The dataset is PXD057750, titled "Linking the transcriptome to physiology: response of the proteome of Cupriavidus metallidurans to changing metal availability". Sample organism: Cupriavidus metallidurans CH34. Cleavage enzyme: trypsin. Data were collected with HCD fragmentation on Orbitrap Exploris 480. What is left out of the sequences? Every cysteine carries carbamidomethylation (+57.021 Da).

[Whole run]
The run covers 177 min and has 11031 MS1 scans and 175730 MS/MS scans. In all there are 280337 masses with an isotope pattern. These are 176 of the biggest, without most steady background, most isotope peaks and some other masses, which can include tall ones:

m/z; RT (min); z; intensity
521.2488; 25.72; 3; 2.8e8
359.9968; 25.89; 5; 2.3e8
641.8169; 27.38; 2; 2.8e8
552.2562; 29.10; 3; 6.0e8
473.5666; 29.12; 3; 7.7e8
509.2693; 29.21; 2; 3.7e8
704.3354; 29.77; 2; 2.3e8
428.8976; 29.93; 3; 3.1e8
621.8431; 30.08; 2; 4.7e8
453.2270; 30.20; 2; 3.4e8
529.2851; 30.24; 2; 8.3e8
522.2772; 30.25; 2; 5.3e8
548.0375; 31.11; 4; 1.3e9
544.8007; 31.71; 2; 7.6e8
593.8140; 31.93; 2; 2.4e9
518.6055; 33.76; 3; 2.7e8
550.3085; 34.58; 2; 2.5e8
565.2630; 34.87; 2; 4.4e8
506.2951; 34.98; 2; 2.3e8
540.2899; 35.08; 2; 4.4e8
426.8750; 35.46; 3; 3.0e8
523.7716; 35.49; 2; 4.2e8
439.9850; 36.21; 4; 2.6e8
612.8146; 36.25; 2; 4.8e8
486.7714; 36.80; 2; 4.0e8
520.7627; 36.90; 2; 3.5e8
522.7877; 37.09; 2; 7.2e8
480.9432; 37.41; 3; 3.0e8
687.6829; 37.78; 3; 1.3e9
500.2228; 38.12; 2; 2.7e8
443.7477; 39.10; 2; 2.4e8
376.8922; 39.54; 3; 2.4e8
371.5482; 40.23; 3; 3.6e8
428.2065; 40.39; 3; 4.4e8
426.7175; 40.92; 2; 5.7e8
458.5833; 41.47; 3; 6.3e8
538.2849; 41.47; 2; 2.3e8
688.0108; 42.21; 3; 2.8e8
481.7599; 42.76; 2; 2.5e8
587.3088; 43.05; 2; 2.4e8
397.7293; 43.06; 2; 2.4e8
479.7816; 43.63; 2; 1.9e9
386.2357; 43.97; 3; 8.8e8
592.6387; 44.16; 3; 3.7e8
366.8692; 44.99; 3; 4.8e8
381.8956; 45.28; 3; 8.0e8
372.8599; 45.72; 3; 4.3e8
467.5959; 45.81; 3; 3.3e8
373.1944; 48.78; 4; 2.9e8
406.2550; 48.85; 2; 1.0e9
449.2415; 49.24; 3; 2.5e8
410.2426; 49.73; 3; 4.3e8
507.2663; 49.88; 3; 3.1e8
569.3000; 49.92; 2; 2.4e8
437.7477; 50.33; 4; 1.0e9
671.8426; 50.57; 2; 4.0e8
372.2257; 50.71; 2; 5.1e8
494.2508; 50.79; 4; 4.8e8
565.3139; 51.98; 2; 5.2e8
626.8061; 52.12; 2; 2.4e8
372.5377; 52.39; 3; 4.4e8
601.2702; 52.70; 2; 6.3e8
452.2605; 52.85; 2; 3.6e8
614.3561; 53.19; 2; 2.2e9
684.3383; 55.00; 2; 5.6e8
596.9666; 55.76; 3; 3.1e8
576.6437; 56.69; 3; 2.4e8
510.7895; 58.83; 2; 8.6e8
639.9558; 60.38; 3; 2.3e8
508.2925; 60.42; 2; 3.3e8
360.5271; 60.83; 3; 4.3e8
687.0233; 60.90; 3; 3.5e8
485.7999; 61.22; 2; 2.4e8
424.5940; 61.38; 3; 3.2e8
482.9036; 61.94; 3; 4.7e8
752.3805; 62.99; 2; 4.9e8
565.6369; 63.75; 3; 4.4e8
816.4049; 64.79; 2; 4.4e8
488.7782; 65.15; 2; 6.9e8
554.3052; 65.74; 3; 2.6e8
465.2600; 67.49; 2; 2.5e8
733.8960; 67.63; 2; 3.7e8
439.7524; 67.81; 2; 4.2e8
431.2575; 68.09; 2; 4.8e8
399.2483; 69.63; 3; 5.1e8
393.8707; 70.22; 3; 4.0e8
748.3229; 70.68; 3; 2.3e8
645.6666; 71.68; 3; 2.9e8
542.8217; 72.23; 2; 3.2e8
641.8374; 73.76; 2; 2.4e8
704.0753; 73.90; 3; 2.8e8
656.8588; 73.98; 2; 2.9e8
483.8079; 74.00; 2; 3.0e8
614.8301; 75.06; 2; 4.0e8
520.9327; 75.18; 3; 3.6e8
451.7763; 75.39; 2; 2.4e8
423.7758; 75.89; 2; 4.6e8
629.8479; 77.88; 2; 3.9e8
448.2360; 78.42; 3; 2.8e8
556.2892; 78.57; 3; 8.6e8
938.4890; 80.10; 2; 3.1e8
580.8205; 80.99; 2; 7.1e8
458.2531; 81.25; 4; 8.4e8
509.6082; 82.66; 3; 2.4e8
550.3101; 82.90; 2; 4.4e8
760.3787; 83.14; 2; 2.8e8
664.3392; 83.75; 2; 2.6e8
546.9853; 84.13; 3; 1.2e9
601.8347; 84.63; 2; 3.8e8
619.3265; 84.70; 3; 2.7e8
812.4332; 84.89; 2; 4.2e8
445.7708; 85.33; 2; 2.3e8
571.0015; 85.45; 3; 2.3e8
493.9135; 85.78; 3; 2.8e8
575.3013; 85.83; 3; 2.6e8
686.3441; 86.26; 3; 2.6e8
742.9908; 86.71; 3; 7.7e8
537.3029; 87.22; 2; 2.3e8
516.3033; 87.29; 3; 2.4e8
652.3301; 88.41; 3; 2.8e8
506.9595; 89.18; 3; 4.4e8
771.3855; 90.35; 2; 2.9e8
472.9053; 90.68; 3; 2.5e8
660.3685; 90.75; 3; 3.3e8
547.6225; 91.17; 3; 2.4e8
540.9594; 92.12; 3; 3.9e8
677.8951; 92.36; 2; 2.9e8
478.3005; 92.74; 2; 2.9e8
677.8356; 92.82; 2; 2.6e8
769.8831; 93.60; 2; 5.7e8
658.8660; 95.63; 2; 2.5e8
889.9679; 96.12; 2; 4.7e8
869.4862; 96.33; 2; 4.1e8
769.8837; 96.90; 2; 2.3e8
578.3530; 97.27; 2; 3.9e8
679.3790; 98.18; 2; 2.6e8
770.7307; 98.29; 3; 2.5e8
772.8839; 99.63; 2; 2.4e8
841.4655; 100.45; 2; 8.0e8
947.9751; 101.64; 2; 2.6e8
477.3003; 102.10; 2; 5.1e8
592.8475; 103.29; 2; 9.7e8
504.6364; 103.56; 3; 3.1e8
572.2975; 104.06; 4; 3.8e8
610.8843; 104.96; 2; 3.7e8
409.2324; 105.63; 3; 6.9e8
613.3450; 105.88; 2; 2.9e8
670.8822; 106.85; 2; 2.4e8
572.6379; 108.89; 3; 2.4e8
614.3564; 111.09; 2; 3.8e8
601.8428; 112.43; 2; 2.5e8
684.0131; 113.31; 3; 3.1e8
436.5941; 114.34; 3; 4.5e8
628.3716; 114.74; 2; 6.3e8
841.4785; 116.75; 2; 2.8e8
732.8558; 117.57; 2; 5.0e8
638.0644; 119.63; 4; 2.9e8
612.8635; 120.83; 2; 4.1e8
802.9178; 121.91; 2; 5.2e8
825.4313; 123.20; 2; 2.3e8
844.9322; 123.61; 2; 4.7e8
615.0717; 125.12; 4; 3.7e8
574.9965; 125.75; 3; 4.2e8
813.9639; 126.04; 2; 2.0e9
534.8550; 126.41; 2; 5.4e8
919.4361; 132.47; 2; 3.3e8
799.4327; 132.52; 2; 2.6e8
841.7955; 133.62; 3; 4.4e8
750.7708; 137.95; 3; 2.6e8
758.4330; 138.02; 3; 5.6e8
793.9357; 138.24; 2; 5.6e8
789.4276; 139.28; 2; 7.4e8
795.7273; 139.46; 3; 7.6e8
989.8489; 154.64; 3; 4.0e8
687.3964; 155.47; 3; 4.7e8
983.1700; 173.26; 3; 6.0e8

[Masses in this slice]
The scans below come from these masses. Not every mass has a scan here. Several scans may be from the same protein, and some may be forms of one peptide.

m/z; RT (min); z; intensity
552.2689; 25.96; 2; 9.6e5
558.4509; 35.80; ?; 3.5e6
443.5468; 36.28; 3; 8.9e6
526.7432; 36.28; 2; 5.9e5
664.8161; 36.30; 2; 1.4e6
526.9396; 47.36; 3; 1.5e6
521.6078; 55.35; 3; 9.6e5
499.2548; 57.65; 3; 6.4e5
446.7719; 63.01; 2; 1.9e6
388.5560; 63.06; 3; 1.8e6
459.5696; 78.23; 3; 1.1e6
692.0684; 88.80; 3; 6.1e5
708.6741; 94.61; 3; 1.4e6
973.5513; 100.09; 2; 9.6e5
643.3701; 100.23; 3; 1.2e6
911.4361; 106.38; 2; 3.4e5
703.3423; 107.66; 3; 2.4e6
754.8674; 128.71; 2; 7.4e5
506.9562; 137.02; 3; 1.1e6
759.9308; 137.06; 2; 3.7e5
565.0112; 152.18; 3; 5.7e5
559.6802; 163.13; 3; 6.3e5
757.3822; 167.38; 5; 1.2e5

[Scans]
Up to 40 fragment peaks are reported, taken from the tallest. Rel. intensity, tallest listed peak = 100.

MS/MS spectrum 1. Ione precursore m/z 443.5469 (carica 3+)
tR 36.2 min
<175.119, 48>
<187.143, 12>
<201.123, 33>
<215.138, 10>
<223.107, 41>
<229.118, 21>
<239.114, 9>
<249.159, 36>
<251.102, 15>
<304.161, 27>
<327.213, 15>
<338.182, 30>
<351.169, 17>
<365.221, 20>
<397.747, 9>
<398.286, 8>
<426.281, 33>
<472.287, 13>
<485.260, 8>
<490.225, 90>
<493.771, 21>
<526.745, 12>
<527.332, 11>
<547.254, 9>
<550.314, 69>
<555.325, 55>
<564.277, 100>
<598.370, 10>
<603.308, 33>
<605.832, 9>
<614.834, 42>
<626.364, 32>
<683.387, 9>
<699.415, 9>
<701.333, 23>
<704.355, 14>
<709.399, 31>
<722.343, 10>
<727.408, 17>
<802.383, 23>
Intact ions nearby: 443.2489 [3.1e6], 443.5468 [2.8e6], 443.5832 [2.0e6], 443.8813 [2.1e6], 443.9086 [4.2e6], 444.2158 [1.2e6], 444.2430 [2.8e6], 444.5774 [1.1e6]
What each peak is: 175.119 = y1, 249.159 = a2, 338.182 = y2, 351.169 = y5++, 526.745 = y8++, 547.254 = y4-NH3, 564.277 = y4, 701.333 = y5, 802.383 = y6
Putative peptide: LYSYTHPEYR
ID confidence: very strong
Protein: Transferase/phosphorylase (Rmet_0274, Q1LRR6)
Another precursor seems to contribute: RAVVEATLGEER (3+, m/z 443.91): 304.161 = y2, 327.213 = b3, 426.281 = b4, 490.225 = y4, 555.325 = b5, 603.308 = y5, 626.364 = b6, 704.355 = y6, 727.408 = b7

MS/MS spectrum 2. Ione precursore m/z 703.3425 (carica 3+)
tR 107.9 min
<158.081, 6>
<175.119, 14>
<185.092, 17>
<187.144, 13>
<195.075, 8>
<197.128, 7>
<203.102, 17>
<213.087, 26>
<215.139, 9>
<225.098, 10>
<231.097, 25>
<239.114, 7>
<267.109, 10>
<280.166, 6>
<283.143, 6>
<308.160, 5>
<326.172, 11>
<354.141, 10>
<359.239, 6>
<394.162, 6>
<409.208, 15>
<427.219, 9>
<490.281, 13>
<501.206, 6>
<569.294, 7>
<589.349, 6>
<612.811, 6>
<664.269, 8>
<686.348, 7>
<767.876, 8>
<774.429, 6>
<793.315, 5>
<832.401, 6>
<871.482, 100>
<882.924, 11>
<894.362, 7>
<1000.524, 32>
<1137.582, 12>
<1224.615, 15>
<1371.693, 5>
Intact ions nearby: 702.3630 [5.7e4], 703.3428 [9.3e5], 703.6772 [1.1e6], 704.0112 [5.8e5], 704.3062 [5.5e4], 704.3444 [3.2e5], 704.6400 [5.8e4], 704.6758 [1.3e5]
What each peak is: 175.119 = y1, 187.144 = int(TL-CO), 197.128 = int(TL-H2O), 203.102 = a2, 213.087 = b2-H2O, 215.139 = int(TL), 225.098 = int(SH), 231.097 = b2, 239.114 = int(HE-CO), 267.109 = int(HE), 283.143 = int(PAN), 326.172 = b3-H2O, 354.141 = int(SHE), 359.239 = y3, 394.162 = int(TEY), 427.219 = b4-H2O, 490.281 = y4, 501.206 = int(FSHE), 569.294 = y10++, 589.349 = y5, 612.811 = y11++, 686.348 = y12++, 767.876 = y13++, 774.429 = y7, 832.401 = y14++, 871.482 = y8, 882.924 = y15++, 1000.524 = y9, 1137.582 = y10, 1224.615 = y11, 1371.693 = y12
Putative peptide: ETLTEYFSHEPANVMLAR
ID confidence: very strong
Protein: Transferase/phosphorylase (Rmet_0274, Q1LRR6)

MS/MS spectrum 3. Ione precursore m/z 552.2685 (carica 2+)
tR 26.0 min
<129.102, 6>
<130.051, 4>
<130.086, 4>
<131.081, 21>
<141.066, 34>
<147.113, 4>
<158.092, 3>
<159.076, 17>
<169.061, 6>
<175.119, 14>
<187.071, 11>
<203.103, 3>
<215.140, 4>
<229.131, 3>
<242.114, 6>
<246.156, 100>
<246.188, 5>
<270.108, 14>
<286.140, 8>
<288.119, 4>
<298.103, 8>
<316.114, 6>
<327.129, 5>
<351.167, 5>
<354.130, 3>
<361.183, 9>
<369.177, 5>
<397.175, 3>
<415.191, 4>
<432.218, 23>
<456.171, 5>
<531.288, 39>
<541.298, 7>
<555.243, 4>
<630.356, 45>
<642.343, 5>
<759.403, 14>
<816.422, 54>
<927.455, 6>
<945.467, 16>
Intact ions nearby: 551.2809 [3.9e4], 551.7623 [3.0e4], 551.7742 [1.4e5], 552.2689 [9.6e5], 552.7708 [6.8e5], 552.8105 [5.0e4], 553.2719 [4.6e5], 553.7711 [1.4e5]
What each peak is: 131.081 = a2, 141.066 = b2-H2O, 158.092 = y1-NH3, 159.076 = b2, 169.061 = int(EG-H2O), 175.119 = y1, 187.071 = int(EG), 229.131 = y2-NH3, 246.156 = y2, 270.108 = b3-H2O, 286.140 = int(GEV), 288.119 = b3, 298.103 = int(EGE-H2O), 316.114 = int(EGE), 327.129 = b4-H2O, 361.183 = y3, 415.191 = y4-NH3, 432.218 = y4, 456.171 = b5-H2O, 531.288 = y5, 555.243 = b6-H2O, 630.356 = y6, 759.403 = y7, 816.422 = y8, 927.455 = y9-H2O, 945.467 = y9
Putative peptide: GTEGEVVADAR
ID confidence: very strong
Protein: Transferase/phosphorylase (Rmet_0274, Q1LRR6)

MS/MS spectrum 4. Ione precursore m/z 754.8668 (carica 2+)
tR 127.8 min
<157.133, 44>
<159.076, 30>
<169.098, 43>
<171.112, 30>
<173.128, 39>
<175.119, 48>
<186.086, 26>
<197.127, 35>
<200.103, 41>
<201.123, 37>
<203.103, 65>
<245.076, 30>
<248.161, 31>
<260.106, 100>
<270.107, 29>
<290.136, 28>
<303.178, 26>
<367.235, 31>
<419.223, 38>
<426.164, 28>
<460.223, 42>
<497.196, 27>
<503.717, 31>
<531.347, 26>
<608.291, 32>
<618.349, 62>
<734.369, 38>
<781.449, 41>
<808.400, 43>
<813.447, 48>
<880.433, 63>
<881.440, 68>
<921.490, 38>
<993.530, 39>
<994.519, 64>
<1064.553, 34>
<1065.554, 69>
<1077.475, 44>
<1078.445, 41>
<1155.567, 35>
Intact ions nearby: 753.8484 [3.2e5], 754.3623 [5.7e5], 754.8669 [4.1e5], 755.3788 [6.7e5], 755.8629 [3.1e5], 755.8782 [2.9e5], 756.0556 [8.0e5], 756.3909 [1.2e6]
What each peak is: 175.119 = y1, 245.076 = b2, 303.178 = y3, 426.164 = b4-H2O, 497.196 = b5-H2O, 880.433 = y8, 881.440 = y8 isotope, 1064.553 = y10, 1065.554 = y10 isotope
Putative peptide: EDAQALFDAMLAGR picked at isotope +1
ID confidence: very strong
Protein: Transferase/phosphorylase (Rmet_0274, Q1LRR6)

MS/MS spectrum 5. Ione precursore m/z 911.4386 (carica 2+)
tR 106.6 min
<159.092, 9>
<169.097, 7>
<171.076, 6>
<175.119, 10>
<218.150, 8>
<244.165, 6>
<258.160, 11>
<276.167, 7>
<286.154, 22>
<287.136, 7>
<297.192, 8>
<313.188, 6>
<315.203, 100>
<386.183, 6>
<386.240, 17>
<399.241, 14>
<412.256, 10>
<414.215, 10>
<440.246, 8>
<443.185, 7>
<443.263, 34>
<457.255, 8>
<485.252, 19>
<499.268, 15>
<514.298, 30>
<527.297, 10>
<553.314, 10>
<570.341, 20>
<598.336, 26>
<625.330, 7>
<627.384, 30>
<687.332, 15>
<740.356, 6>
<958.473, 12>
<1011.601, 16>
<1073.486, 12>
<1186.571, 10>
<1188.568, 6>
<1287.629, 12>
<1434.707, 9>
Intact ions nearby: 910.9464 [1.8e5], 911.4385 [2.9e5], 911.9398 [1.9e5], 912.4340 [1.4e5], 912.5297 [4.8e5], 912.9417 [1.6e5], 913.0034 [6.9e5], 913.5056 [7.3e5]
What each peak is: 175.119 = y1, 287.136 = b3, 625.330 = y5, 740.356 = y6, 958.473 = y8, 1073.486 = y9, 1186.571 = y10, 1287.629 = y11, 1434.707 = y12
Putative peptide: TGQTFTIDFADTSYVR
ID confidence: strong
Protein: UDP-3-O-acyl-N-acetylglucosamine deacetylase (lpxC, Q1LIN3)

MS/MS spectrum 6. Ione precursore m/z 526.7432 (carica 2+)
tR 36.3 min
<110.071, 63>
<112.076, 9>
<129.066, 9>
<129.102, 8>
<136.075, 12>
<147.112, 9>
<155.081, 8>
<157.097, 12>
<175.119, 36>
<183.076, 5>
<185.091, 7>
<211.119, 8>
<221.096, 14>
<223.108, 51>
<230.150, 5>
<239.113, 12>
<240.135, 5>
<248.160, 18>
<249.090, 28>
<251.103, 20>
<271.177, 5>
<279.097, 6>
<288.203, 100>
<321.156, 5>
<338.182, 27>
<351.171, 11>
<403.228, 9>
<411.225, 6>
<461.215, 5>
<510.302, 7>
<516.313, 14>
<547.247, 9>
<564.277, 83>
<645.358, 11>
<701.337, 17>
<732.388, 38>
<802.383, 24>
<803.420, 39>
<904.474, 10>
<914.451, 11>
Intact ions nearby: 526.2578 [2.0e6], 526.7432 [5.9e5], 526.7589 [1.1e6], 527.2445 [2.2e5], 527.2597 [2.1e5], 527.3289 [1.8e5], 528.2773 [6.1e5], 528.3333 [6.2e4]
Relative to scan 1, the neutral mass is about 276.15 Da lighter. The two peak together, so the shorter may have broken off the longer in the ion source. Recurring here: scan 1's y1, y2, y4, y5, y5++ and y6.
What each peak is: 110.071 = H immonium, 136.075 = Y immonium, 175.119 = y1, 211.119 = int(TH-CO), 223.108 = a2, 239.113 = int(TH), 251.103 = b2, 321.156 = y2-NH3, 338.182 = y2, 351.171 = y5++, 547.247 = y4-NH3, 564.277 = y4, 701.337 = y5, 802.383 = y6
Putative peptide: SYTHPEYR
ID confidence: very strong
Protein: Transferase/phosphorylase (Rmet_0274, Q1LRR6)

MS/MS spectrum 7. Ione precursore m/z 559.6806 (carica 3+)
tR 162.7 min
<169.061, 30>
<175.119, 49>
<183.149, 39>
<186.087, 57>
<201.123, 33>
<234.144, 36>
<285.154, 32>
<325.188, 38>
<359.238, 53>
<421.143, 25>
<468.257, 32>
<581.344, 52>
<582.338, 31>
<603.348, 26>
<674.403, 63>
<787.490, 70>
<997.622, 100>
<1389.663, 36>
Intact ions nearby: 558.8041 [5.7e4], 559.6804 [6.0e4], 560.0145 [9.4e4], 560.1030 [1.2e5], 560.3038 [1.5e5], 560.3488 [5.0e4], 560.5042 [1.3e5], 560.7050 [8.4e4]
What each peak is: 175.119 = y1, 325.188 = int(PNL), 359.238 = y3, 468.257 = b4, 581.344 = b5, 603.348 = b11++, 674.403 = y6, 787.490 = y7, 997.622 = y9
Putative peptide: KQPNLVPLLAMLLAR
ID confidence: very strong
Protein: Transferase/phosphorylase (Rmet_0274, Q1LRR6)

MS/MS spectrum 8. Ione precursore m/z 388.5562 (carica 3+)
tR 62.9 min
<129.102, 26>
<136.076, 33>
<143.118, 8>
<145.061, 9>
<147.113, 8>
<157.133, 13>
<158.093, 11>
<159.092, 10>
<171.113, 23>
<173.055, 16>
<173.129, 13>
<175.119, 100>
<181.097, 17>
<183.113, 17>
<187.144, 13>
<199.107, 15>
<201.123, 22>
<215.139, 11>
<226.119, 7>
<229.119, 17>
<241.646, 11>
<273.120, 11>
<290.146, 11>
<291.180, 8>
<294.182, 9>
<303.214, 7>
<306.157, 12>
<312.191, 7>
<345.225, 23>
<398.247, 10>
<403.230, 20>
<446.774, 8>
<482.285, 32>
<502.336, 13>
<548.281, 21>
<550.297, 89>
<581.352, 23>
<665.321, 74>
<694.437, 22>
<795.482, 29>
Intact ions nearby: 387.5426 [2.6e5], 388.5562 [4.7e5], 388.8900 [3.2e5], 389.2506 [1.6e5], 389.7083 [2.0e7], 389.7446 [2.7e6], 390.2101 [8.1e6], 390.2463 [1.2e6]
What each peak is: 145.061 = a2, 158.093 = y1-NH3, 173.055 = b2, 175.119 = y1, 241.646 = y4++, 291.180 = y5++, 294.182 = int(PTL-H2O), 312.191 = int(PTL), 345.225 = y3, 398.247 = y7++, 446.774 = y8++, 482.285 = y4, 581.352 = y5, 694.437 = y6, 795.482 = y7
Putative peptide: DGVPTLVHGIR
ID confidence: very strong
Protein: Transferase/phosphorylase (Rmet_0274, Q1LRR6)

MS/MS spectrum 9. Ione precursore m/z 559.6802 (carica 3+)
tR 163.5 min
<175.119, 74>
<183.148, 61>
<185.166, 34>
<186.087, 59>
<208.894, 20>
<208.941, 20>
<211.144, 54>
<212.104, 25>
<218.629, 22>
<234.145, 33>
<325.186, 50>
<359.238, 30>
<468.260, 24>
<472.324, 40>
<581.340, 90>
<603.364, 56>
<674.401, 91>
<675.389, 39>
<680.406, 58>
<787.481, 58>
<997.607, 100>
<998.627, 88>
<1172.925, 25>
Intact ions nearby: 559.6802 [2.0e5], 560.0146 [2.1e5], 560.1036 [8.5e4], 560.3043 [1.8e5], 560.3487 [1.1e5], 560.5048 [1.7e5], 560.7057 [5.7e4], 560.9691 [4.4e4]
Same precursor as scan 7. The peaks in common include scan 7's b4, b5, y1, y3, y6, y7 and y9.
What each peak is: 175.119 = y1, 183.148 = int(PL-CO), 211.144 = int(PL), 212.104 = int(PN), 325.186 = int(PNL), 359.238 = y3, 468.260 = b4, 472.324 = y4, 581.340 = b5, 603.364 = y5, 674.401 = y6, 680.406 = b6, 787.481 = y7, 997.607 = y9
Putative peptide: KQPNLVPLLAMLLAR
ID confidence: very strong
Protein: Transferase/phosphorylase (Rmet_0274, Q1LRR6)

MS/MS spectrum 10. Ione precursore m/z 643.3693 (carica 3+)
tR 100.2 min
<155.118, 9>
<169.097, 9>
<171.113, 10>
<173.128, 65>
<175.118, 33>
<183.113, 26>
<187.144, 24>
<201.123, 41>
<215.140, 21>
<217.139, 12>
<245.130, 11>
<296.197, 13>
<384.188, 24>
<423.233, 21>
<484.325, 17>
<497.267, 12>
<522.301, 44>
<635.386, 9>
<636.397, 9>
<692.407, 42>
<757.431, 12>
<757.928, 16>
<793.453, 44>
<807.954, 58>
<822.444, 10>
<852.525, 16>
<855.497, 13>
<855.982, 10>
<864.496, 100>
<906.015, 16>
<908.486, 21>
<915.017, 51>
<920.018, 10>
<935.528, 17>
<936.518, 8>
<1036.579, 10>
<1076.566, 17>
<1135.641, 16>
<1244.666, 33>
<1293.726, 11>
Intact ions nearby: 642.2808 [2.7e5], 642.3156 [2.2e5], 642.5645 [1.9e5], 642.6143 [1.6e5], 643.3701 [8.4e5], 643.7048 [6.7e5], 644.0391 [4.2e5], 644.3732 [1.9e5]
What each peak is: 169.097 = int(PA), 171.113 = int(GI), 173.128 = a2, 175.118 = y1, 183.113 = b2-H2O, 187.144 = int(TL-CO), 201.123 = b2, 215.140 = int(TL), 296.197 = b3-H2O, 423.233 = y3, 484.325 = int(LTLR), 522.301 = y4, 635.386 = y5, 692.407 = y6, 757.431 = y14++, 757.928 = y14++ isotope, 793.453 = y7, 807.954 = y15++, 852.525 = b8, 855.497 = y16-H2O++, 855.982 = y16-NH3++, 864.496 = y16++, 906.015 = y17-H2O++, 908.486 = y8, 915.017 = y17++, 1076.566 = y10, 1135.641 = b11, 1244.666 = y12, 1293.726 = b13
Putative peptide: VTLTLRPAPADTGIVFTR
ID confidence: very strong
Protein: UDP-3-O-acyl-N-acetylglucosamine deacetylase (lpxC, Q1LIN3)

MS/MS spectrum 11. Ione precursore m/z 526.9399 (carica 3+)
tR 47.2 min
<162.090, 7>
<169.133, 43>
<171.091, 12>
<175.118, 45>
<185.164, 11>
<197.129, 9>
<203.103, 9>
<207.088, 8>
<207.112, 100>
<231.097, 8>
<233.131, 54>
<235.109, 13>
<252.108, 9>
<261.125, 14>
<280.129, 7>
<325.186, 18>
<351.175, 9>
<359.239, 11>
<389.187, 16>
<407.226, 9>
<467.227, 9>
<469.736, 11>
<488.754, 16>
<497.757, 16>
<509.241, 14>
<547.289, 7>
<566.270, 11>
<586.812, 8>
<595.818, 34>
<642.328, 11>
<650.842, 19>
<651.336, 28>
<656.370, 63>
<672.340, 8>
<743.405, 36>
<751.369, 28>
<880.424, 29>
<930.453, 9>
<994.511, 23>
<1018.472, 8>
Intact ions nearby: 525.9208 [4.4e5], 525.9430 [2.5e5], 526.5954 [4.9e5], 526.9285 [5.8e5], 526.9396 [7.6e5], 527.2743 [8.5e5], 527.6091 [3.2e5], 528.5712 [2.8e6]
What each peak is: 175.118 = y1, 197.129 = b2-CH4SO, 233.131 = a2, 252.108 = int(GGH), 261.125 = b2, 325.186 = b3-CH4SO, 351.175 = int(VGGH), 359.239 = y3, 389.187 = b3, 488.754 = y10-H2O++, 497.757 = y10++, 547.289 = y11++, 586.812 = y12-H2O++, 595.818 = y12++, 642.328 = b6, 650.842 = y13-H2O++, 651.336 = y13-NH3++, 656.370 = y6, 743.405 = y7, 994.511 = y10
Putative peptide: M[+15.9949]LQPVGGHSPAEALR
ID confidence: very strong
Protein: Transferase/phosphorylase (Rmet_0274, Q1LRR6)

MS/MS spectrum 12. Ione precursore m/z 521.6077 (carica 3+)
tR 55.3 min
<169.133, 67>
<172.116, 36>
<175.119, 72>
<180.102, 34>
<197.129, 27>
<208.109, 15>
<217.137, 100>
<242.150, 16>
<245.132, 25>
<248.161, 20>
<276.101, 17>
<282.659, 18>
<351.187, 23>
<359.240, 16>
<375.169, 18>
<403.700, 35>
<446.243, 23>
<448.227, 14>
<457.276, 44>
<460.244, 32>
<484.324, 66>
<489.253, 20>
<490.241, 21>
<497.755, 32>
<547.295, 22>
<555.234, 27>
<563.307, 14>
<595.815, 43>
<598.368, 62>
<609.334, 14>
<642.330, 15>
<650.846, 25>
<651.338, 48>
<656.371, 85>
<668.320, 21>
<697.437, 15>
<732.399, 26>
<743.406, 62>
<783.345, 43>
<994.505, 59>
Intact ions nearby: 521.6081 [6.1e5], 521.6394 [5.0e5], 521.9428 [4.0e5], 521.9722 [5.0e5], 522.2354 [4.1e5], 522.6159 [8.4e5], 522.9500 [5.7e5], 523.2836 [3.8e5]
Relative to scan 11, the neutral mass is about 16.00 Da lighter. Recurring here: scan 11's y1, y3, y6, y7, y10, y10++, y11++ and y12++. Moved by the same mass: that scan's b2 to 245.132.
What each peak is: 169.133 = int(PV-CO), 175.119 = y1, 197.129 = int(PV), 217.137 = a2, 242.150 = int(LQ), 245.132 = b2, 359.240 = y3, 448.227 = int(PVGGH), 460.244 = y9-H2O++, 497.755 = y10++, 547.295 = y11++, 595.815 = y12++, 650.846 = y13-H2O++, 651.338 = y13-NH3++, 656.371 = y6, 743.406 = y7, 994.505 = y10
Putative peptide: MLQPVGGHSPAEALR
ID confidence: very strong
Protein: Transferase/phosphorylase (Rmet_0274, Q1LRR6)

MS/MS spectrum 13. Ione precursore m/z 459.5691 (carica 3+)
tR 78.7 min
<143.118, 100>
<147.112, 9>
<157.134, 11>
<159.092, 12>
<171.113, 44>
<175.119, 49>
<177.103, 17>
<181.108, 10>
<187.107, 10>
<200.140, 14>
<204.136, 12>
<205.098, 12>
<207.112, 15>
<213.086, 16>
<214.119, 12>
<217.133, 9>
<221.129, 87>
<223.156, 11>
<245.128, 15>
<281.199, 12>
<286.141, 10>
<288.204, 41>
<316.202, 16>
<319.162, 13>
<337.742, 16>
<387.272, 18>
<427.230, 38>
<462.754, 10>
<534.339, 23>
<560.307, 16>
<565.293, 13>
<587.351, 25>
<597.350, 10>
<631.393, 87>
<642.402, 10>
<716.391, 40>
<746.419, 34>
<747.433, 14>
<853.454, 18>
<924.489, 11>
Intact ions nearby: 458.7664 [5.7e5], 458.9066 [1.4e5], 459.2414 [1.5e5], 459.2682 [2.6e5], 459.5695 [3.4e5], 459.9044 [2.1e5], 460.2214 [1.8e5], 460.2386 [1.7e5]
What each peak is: 175.119 = y1, 221.129 = a2, 288.204 = y2, 427.230 = y7++, 462.754 = y8++, 587.351 = y5, 716.391 = y6, 853.454 = y7, 924.489 = y8
Putative peptide: TFGFAHEVEALR
ID confidence: very strong
Protein: UDP-3-O-acyl-N-acetylglucosamine deacetylase (lpxC, Q1LIN3)
Another precursor seems to contribute: AVDPFVLR (2+, m/z 458.77): 171.113 = b2, 286.141 = b3, 387.272 = y3, 534.339 = y4, 631.393 = y5, 746.419 = y6

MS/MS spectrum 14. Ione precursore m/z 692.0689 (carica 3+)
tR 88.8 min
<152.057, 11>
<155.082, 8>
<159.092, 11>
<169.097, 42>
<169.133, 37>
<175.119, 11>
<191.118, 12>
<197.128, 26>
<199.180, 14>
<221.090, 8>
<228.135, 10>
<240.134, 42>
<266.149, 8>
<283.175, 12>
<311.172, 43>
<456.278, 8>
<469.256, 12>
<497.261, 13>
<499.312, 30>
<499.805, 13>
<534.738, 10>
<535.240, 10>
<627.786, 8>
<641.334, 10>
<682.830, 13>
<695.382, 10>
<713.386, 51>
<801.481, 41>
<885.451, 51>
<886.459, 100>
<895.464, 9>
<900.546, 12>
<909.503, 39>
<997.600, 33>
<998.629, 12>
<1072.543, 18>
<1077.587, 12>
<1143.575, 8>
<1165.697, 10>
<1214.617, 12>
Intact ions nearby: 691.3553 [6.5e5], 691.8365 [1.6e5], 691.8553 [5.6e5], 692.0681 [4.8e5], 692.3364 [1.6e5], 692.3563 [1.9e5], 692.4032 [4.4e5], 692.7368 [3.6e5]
What each peak is: 266.149 = int(PAP), 456.278 = b4, 499.312 = y10++, 695.382 = b7-H2O, 713.386 = b7, 801.481 = y8, 900.546 = y9, 909.503 = b9, 997.600 = y10, 1077.587 = b11, 1165.697 = y12
Putative peptide: KVLDGAEPVPAPVATQVAAIK
ID confidence: strong
Protein: Transferase/phosphorylase (Rmet_0274, Q1LRR6)

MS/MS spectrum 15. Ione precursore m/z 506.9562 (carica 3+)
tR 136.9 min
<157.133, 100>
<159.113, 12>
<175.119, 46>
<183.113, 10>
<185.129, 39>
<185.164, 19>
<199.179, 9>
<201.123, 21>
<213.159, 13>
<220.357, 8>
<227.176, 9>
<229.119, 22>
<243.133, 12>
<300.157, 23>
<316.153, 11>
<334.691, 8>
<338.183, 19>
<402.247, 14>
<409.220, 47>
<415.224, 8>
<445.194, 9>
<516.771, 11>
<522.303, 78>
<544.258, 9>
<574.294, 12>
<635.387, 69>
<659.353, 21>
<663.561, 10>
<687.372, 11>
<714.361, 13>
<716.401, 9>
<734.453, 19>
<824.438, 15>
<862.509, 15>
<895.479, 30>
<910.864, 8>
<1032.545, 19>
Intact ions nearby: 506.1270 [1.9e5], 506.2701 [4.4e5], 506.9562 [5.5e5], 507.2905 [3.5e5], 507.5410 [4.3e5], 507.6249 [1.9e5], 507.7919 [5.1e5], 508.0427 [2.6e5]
What each peak is: 157.133 = int(LA-CO), 159.113 = a2, 175.119 = y1, 185.129 = int(LA), 185.164 = int(VL-CO), 199.179 = int(LL-CO), 201.123 = int(DL-CO), 213.159 = int(VL), 227.176 = int(LL), 229.119 = int(DL), 243.133 = int(LE), 300.157 = int(ELG), 316.153 = int(SDL), 338.183 = y2, 409.220 = y3, 415.224 = b4, 445.194 = int(SDLE), 522.303 = y4, 544.258 = b5, 635.387 = y5, 714.361 = b7, 734.453 = y6, 862.509 = y8
Putative peptide: VSDLELGAVLLAYR
ID confidence: very strong
Protein: Transferase/phosphorylase (Rmet_0274, Q1LRR6)

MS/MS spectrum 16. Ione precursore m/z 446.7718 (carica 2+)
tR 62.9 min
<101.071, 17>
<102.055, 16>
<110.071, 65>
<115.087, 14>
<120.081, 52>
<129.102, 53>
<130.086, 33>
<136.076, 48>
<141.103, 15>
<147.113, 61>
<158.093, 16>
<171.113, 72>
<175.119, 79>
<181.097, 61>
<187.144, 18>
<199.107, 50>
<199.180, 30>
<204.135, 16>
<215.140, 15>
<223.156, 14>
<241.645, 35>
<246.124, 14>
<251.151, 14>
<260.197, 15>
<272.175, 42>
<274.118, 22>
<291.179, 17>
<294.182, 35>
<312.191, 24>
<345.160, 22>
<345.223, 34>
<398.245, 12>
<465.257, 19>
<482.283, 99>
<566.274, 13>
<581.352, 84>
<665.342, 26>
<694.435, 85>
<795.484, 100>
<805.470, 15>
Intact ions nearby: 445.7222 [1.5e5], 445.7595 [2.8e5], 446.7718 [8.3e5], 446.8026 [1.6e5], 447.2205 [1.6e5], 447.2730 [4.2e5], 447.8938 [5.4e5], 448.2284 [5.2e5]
Compared with scan 8, the neutral mass is about 271.12 Da lighter. The peaks in common include scan 8's y3, y4, y4++, y5, y5++, y6, y7 and y7++.
What each peak is: 110.071 = H immonium, 158.093 = y1-NH3, 171.113 = a2, 175.119 = y1, 181.097 = b2-H2O, 187.144 = int(TL-CO), 199.107 = b2, 215.140 = int(TL), 241.645 = y4++, 291.179 = y5++, 294.182 = b3-H2O, 312.191 = b3, 345.223 = y3, 398.245 = y7++, 465.257 = y4-NH3, 482.283 = y4, 581.352 = y5, 694.435 = y6, 795.484 = y7
Putative peptide: PTLVHGIR
ID confidence: very strong
Protein: Transferase/phosphorylase (Rmet_0274, Q1LRR6)

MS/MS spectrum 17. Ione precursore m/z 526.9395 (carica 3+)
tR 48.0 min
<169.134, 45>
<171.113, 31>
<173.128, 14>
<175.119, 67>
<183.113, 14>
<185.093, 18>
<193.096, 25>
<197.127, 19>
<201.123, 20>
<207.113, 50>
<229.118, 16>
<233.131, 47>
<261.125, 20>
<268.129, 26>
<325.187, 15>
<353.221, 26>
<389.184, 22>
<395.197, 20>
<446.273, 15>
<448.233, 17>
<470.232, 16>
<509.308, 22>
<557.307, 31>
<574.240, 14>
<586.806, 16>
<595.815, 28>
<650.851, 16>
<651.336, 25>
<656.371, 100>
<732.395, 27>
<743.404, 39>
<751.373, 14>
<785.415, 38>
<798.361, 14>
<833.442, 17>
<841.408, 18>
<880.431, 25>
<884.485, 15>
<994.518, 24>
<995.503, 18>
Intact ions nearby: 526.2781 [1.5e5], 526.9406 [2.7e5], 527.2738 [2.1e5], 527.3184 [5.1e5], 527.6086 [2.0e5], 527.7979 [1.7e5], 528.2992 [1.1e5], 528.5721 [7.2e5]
The same precursor as scan 11. Shared peaks include scan 11's b2, b3, y1, y6, y7 and y12++.
What each peak is: 175.119 = y1, 197.127 = b2-CH4SO, 233.131 = a2, 261.125 = b2, 325.187 = b3-CH4SO, 389.184 = b3, 586.806 = y12-H2O++, 595.815 = y12++, 651.336 = y13-NH3++, 656.371 = y6, 743.404 = y7
Putative peptide: M[+15.9949]LQPVGGHSPAEALR
ID confidence: strong
Protein: Transferase/phosphorylase (Rmet_0274, Q1LRR6)

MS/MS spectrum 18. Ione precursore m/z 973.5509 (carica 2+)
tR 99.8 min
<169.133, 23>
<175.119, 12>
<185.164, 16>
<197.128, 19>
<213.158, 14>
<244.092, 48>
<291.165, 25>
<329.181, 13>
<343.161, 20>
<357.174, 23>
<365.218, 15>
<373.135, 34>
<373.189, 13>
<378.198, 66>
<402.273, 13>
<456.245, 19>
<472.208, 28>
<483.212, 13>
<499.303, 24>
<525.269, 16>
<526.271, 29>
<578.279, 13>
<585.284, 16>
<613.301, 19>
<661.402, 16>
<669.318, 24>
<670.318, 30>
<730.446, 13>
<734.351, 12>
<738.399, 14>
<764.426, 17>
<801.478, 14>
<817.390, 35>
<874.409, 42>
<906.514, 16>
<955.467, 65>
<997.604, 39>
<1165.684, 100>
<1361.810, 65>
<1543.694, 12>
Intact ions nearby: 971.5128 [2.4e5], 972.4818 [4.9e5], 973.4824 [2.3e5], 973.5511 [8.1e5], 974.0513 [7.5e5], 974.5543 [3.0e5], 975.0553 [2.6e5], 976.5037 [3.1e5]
Against scan 14, the neutral mass is about 128.10 Da lighter. Recurring here: that scan's y8, y10, y10++ and y12. Shifted by that mass: scan 14's b7 to 585.284 (b6 here).
What each peak is: 185.164 = a2, 213.158 = b2, 244.092 = int(DGA), 329.181 = int(TQV), 357.174 = int(LDGA), 365.218 = int(PVPA), 373.135 = int(DGAE), 402.273 = y4, 456.245 = b5, 499.303 = y10++, 585.284 = b6, 730.446 = y7, 801.478 = y8, 997.604 = y10, 1165.684 = y12, 1361.810 = y14
Putative peptide: VLDGAEPVPAPVATQVAAIK
ID confidence: strong
Protein: Transferase/phosphorylase (Rmet_0274, Q1LRR6)

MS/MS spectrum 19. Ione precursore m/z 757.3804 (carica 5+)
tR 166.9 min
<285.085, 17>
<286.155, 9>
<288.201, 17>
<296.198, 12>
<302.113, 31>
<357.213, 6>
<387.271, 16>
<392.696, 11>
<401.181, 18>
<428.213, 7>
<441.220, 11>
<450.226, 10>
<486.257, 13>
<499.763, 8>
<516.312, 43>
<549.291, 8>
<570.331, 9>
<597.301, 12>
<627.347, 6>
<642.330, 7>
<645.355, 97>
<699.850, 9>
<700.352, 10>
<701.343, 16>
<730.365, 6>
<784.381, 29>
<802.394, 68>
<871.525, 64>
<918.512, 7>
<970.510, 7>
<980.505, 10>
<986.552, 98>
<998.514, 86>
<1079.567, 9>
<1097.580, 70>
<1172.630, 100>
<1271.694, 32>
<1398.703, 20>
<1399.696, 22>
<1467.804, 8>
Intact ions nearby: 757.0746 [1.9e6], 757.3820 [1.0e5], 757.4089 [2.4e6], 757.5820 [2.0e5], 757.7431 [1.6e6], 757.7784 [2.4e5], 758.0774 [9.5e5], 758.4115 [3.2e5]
What each peak is: no assignments
Putative peptide: unknown

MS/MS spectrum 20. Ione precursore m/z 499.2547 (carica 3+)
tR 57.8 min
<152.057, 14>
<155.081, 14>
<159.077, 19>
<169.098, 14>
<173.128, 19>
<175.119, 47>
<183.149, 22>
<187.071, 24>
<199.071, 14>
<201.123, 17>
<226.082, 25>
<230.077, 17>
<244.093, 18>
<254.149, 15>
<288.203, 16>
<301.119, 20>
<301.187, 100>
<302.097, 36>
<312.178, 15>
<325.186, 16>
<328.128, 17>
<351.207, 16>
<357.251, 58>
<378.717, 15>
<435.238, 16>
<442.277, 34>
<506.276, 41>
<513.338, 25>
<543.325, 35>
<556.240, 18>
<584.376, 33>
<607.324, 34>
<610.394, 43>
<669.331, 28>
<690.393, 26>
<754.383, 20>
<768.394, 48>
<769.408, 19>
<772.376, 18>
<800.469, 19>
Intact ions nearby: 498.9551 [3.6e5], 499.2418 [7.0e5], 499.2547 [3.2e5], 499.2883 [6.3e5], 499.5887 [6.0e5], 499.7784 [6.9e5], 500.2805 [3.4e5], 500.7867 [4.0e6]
What each peak is: 175.119 = y1, 312.178 = y2, 556.240 = y4, 669.331 = y5, 768.394 = y6
Putative peptide: GGSLDNAIVLDEHR
ID confidence: strong
Protein: UDP-3-O-acyl-N-acetylglucosamine deacetylase (lpxC, Q1LIN3)

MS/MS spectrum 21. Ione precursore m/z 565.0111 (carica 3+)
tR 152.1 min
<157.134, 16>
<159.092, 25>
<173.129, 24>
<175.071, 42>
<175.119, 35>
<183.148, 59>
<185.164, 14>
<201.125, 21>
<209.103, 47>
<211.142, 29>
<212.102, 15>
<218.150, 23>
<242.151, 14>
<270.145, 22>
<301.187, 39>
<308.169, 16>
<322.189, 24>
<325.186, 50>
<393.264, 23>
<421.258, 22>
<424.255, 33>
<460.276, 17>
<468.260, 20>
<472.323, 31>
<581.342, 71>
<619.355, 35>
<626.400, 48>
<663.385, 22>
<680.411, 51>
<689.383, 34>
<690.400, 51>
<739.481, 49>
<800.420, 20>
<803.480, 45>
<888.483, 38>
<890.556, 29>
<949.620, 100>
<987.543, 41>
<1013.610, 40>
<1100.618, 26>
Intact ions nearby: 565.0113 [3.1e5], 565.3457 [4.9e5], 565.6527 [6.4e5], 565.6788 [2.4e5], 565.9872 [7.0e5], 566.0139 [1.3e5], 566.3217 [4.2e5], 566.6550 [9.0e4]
Relative to scan 7, this peptide measures about 15.99 Da heavier. The peaks in common include that scan's b4, b5 and y1. Shifted by that mass: that scan's y6 to 690.400, y7 to 803.480, y9 to 1013.610.
What each peak is: 175.119 = y1, 325.186 = int(PNL), 424.255 = int(PNLV), 468.260 = b4, 472.323 = y4, 581.342 = b5, 619.355 = y5, 626.400 = y6-CH4SO, 663.385 = b6-NH3, 680.411 = b6, 690.400 = y6, 739.481 = y7-CH4SO, 803.480 = y7, 890.556 = b8, 949.620 = y9-CH4SO, 1013.610 = y9
Putative peptide: KQPNLVPLLAM[+15.9949]LLAR
ID confidence: very strong
Protein: Transferase/phosphorylase (Rmet_0274, Q1LRR6)
Another precursor seems to contribute: SSLVAHLVAQTQLEAK (3+, m/z 565.65): 175.071 = b2, 218.150 = y2, 460.276 = y4, 689.383 = y6, 888.483 = y8, 987.543 = y9

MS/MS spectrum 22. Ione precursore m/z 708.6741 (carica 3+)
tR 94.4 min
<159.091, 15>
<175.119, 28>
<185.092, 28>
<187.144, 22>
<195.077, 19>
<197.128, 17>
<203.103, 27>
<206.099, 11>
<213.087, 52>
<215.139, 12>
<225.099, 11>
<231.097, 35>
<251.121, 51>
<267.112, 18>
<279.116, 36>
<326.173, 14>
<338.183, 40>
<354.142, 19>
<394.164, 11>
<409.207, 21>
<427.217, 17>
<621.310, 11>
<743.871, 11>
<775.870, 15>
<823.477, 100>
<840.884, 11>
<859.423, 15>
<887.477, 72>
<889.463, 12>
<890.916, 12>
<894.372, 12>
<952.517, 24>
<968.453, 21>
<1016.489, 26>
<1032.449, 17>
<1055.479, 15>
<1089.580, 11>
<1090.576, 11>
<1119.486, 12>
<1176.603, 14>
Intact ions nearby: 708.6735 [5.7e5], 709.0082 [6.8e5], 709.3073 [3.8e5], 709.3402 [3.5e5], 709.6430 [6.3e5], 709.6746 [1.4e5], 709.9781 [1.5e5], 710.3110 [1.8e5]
Relative to scan 2, the neutral mass is about 15.99 Da heavier. The peaks in common include that scan's b2 and y1. Moved by the same mass, divided by the ion's charge: that scan's y8 to 887.477, y13++ to 775.870, y15++ to 890.916.
What each peak is: 175.119 = y1, 203.103 = a2, 213.087 = b2-H2O, 231.097 = b2, 326.173 = b3-H2O, 354.142 = int(SHE), 427.217 = b4-H2O, 743.871 = y13-CH4SO++, 775.870 = y13++, 823.477 = y8-CH4SO, 887.477 = y8, 890.916 = y15++, 952.517 = y9-CH4SO, 1089.580 = y10-CH4SO, 1090.576 = y10-CH4SO isotope, 1176.603 = y11-CH4SO
Putative peptide: ETLTEYFSHEPANVM[+15.9949]LAR
ID confidence: strong
Protein: Transferase/phosphorylase (Rmet_0274, Q1LRR6)

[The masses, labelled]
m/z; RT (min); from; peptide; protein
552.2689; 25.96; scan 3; GTEGEVVADAR; Transferase/phosphorylase (Q1LRR6)
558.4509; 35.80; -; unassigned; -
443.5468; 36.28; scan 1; LYSYTHPEYR; Transferase/phosphorylase (Q1LRR6)
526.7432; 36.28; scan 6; SYTHPEYR; Transferase/phosphorylase (Q1LRR6)
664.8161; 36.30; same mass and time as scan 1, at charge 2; LYSYTHPEYR; Transferase/phosphorylase (Q1LRR6)
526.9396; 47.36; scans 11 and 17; M[+15.9949]LQPVGGHSPAEALR; Transferase/phosphorylase (Q1LRR6)
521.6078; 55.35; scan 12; MLQPVGGHSPAEALR; Transferase/phosphorylase (Q1LRR6)
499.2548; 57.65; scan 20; GGSLDNAIVLDEHR; lpxC
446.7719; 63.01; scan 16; PTLVHGIR; Transferase/phosphorylase (Q1LRR6)
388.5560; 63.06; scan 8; DGVPTLVHGIR; Transferase/phosphorylase (Q1LRR6)
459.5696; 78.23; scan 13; TFGFAHEVEALR; lpxC
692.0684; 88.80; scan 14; KVLDGAEPVPAPVATQVAAIK; Transferase/phosphorylase (Q1LRR6)
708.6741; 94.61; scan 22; ETLTEYFSHEPANVM[+15.9949]LAR; Transferase/phosphorylase (Q1LRR6)
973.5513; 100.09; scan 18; VLDGAEPVPAPVATQVAAIK; Transferase/phosphorylase (Q1LRR6)
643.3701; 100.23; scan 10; VTLTLRPAPADTGIVFTR; lpxC
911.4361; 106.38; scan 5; TGQTFTIDFADTSYVR; lpxC
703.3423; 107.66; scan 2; ETLTEYFSHEPANVMLAR; Transferase/phosphorylase (Q1LRR6)
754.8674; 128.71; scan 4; EDAQALFDAMLAGR picked at isotope +1; Transferase/phosphorylase (Q1LRR6)
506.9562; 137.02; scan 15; VSDLELGAVLLAYR; Transferase/phosphorylase (Q1LRR6)
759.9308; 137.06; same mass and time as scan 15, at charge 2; VSDLELGAVLLAYR; Transferase/phosphorylase (Q1LRR6)
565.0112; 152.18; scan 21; KQPNLVPLLAM[+15.9949]LLAR; Transferase/phosphorylase (Q1LRR6)
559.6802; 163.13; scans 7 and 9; KQPNLVPLLAMLLAR; Transferase/phosphorylase (Q1LRR6)
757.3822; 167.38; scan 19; unassigned; -

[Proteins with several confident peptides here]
- Scans 1, 2, 3, 4, 6, 7, 8, 9, 11, 12, 14, 15, 16, 17, 18, 21 and 22: 12 peptides of Transferase/phosphorylase (Rmet_0274, Q1LRR6). These scans cover residues 31-58, 100-125, 196-249 and 294-314 of its 329 residues.
- Scans 5, 10, 13 and 20: 4 peptides of UDP-3-O-acyl-N-acetylglucosamine deacetylase (lpxC, Q1LIN3). These scans cover residues 24-41, 168-183, 190-201 and 208-221 of its 305 residues.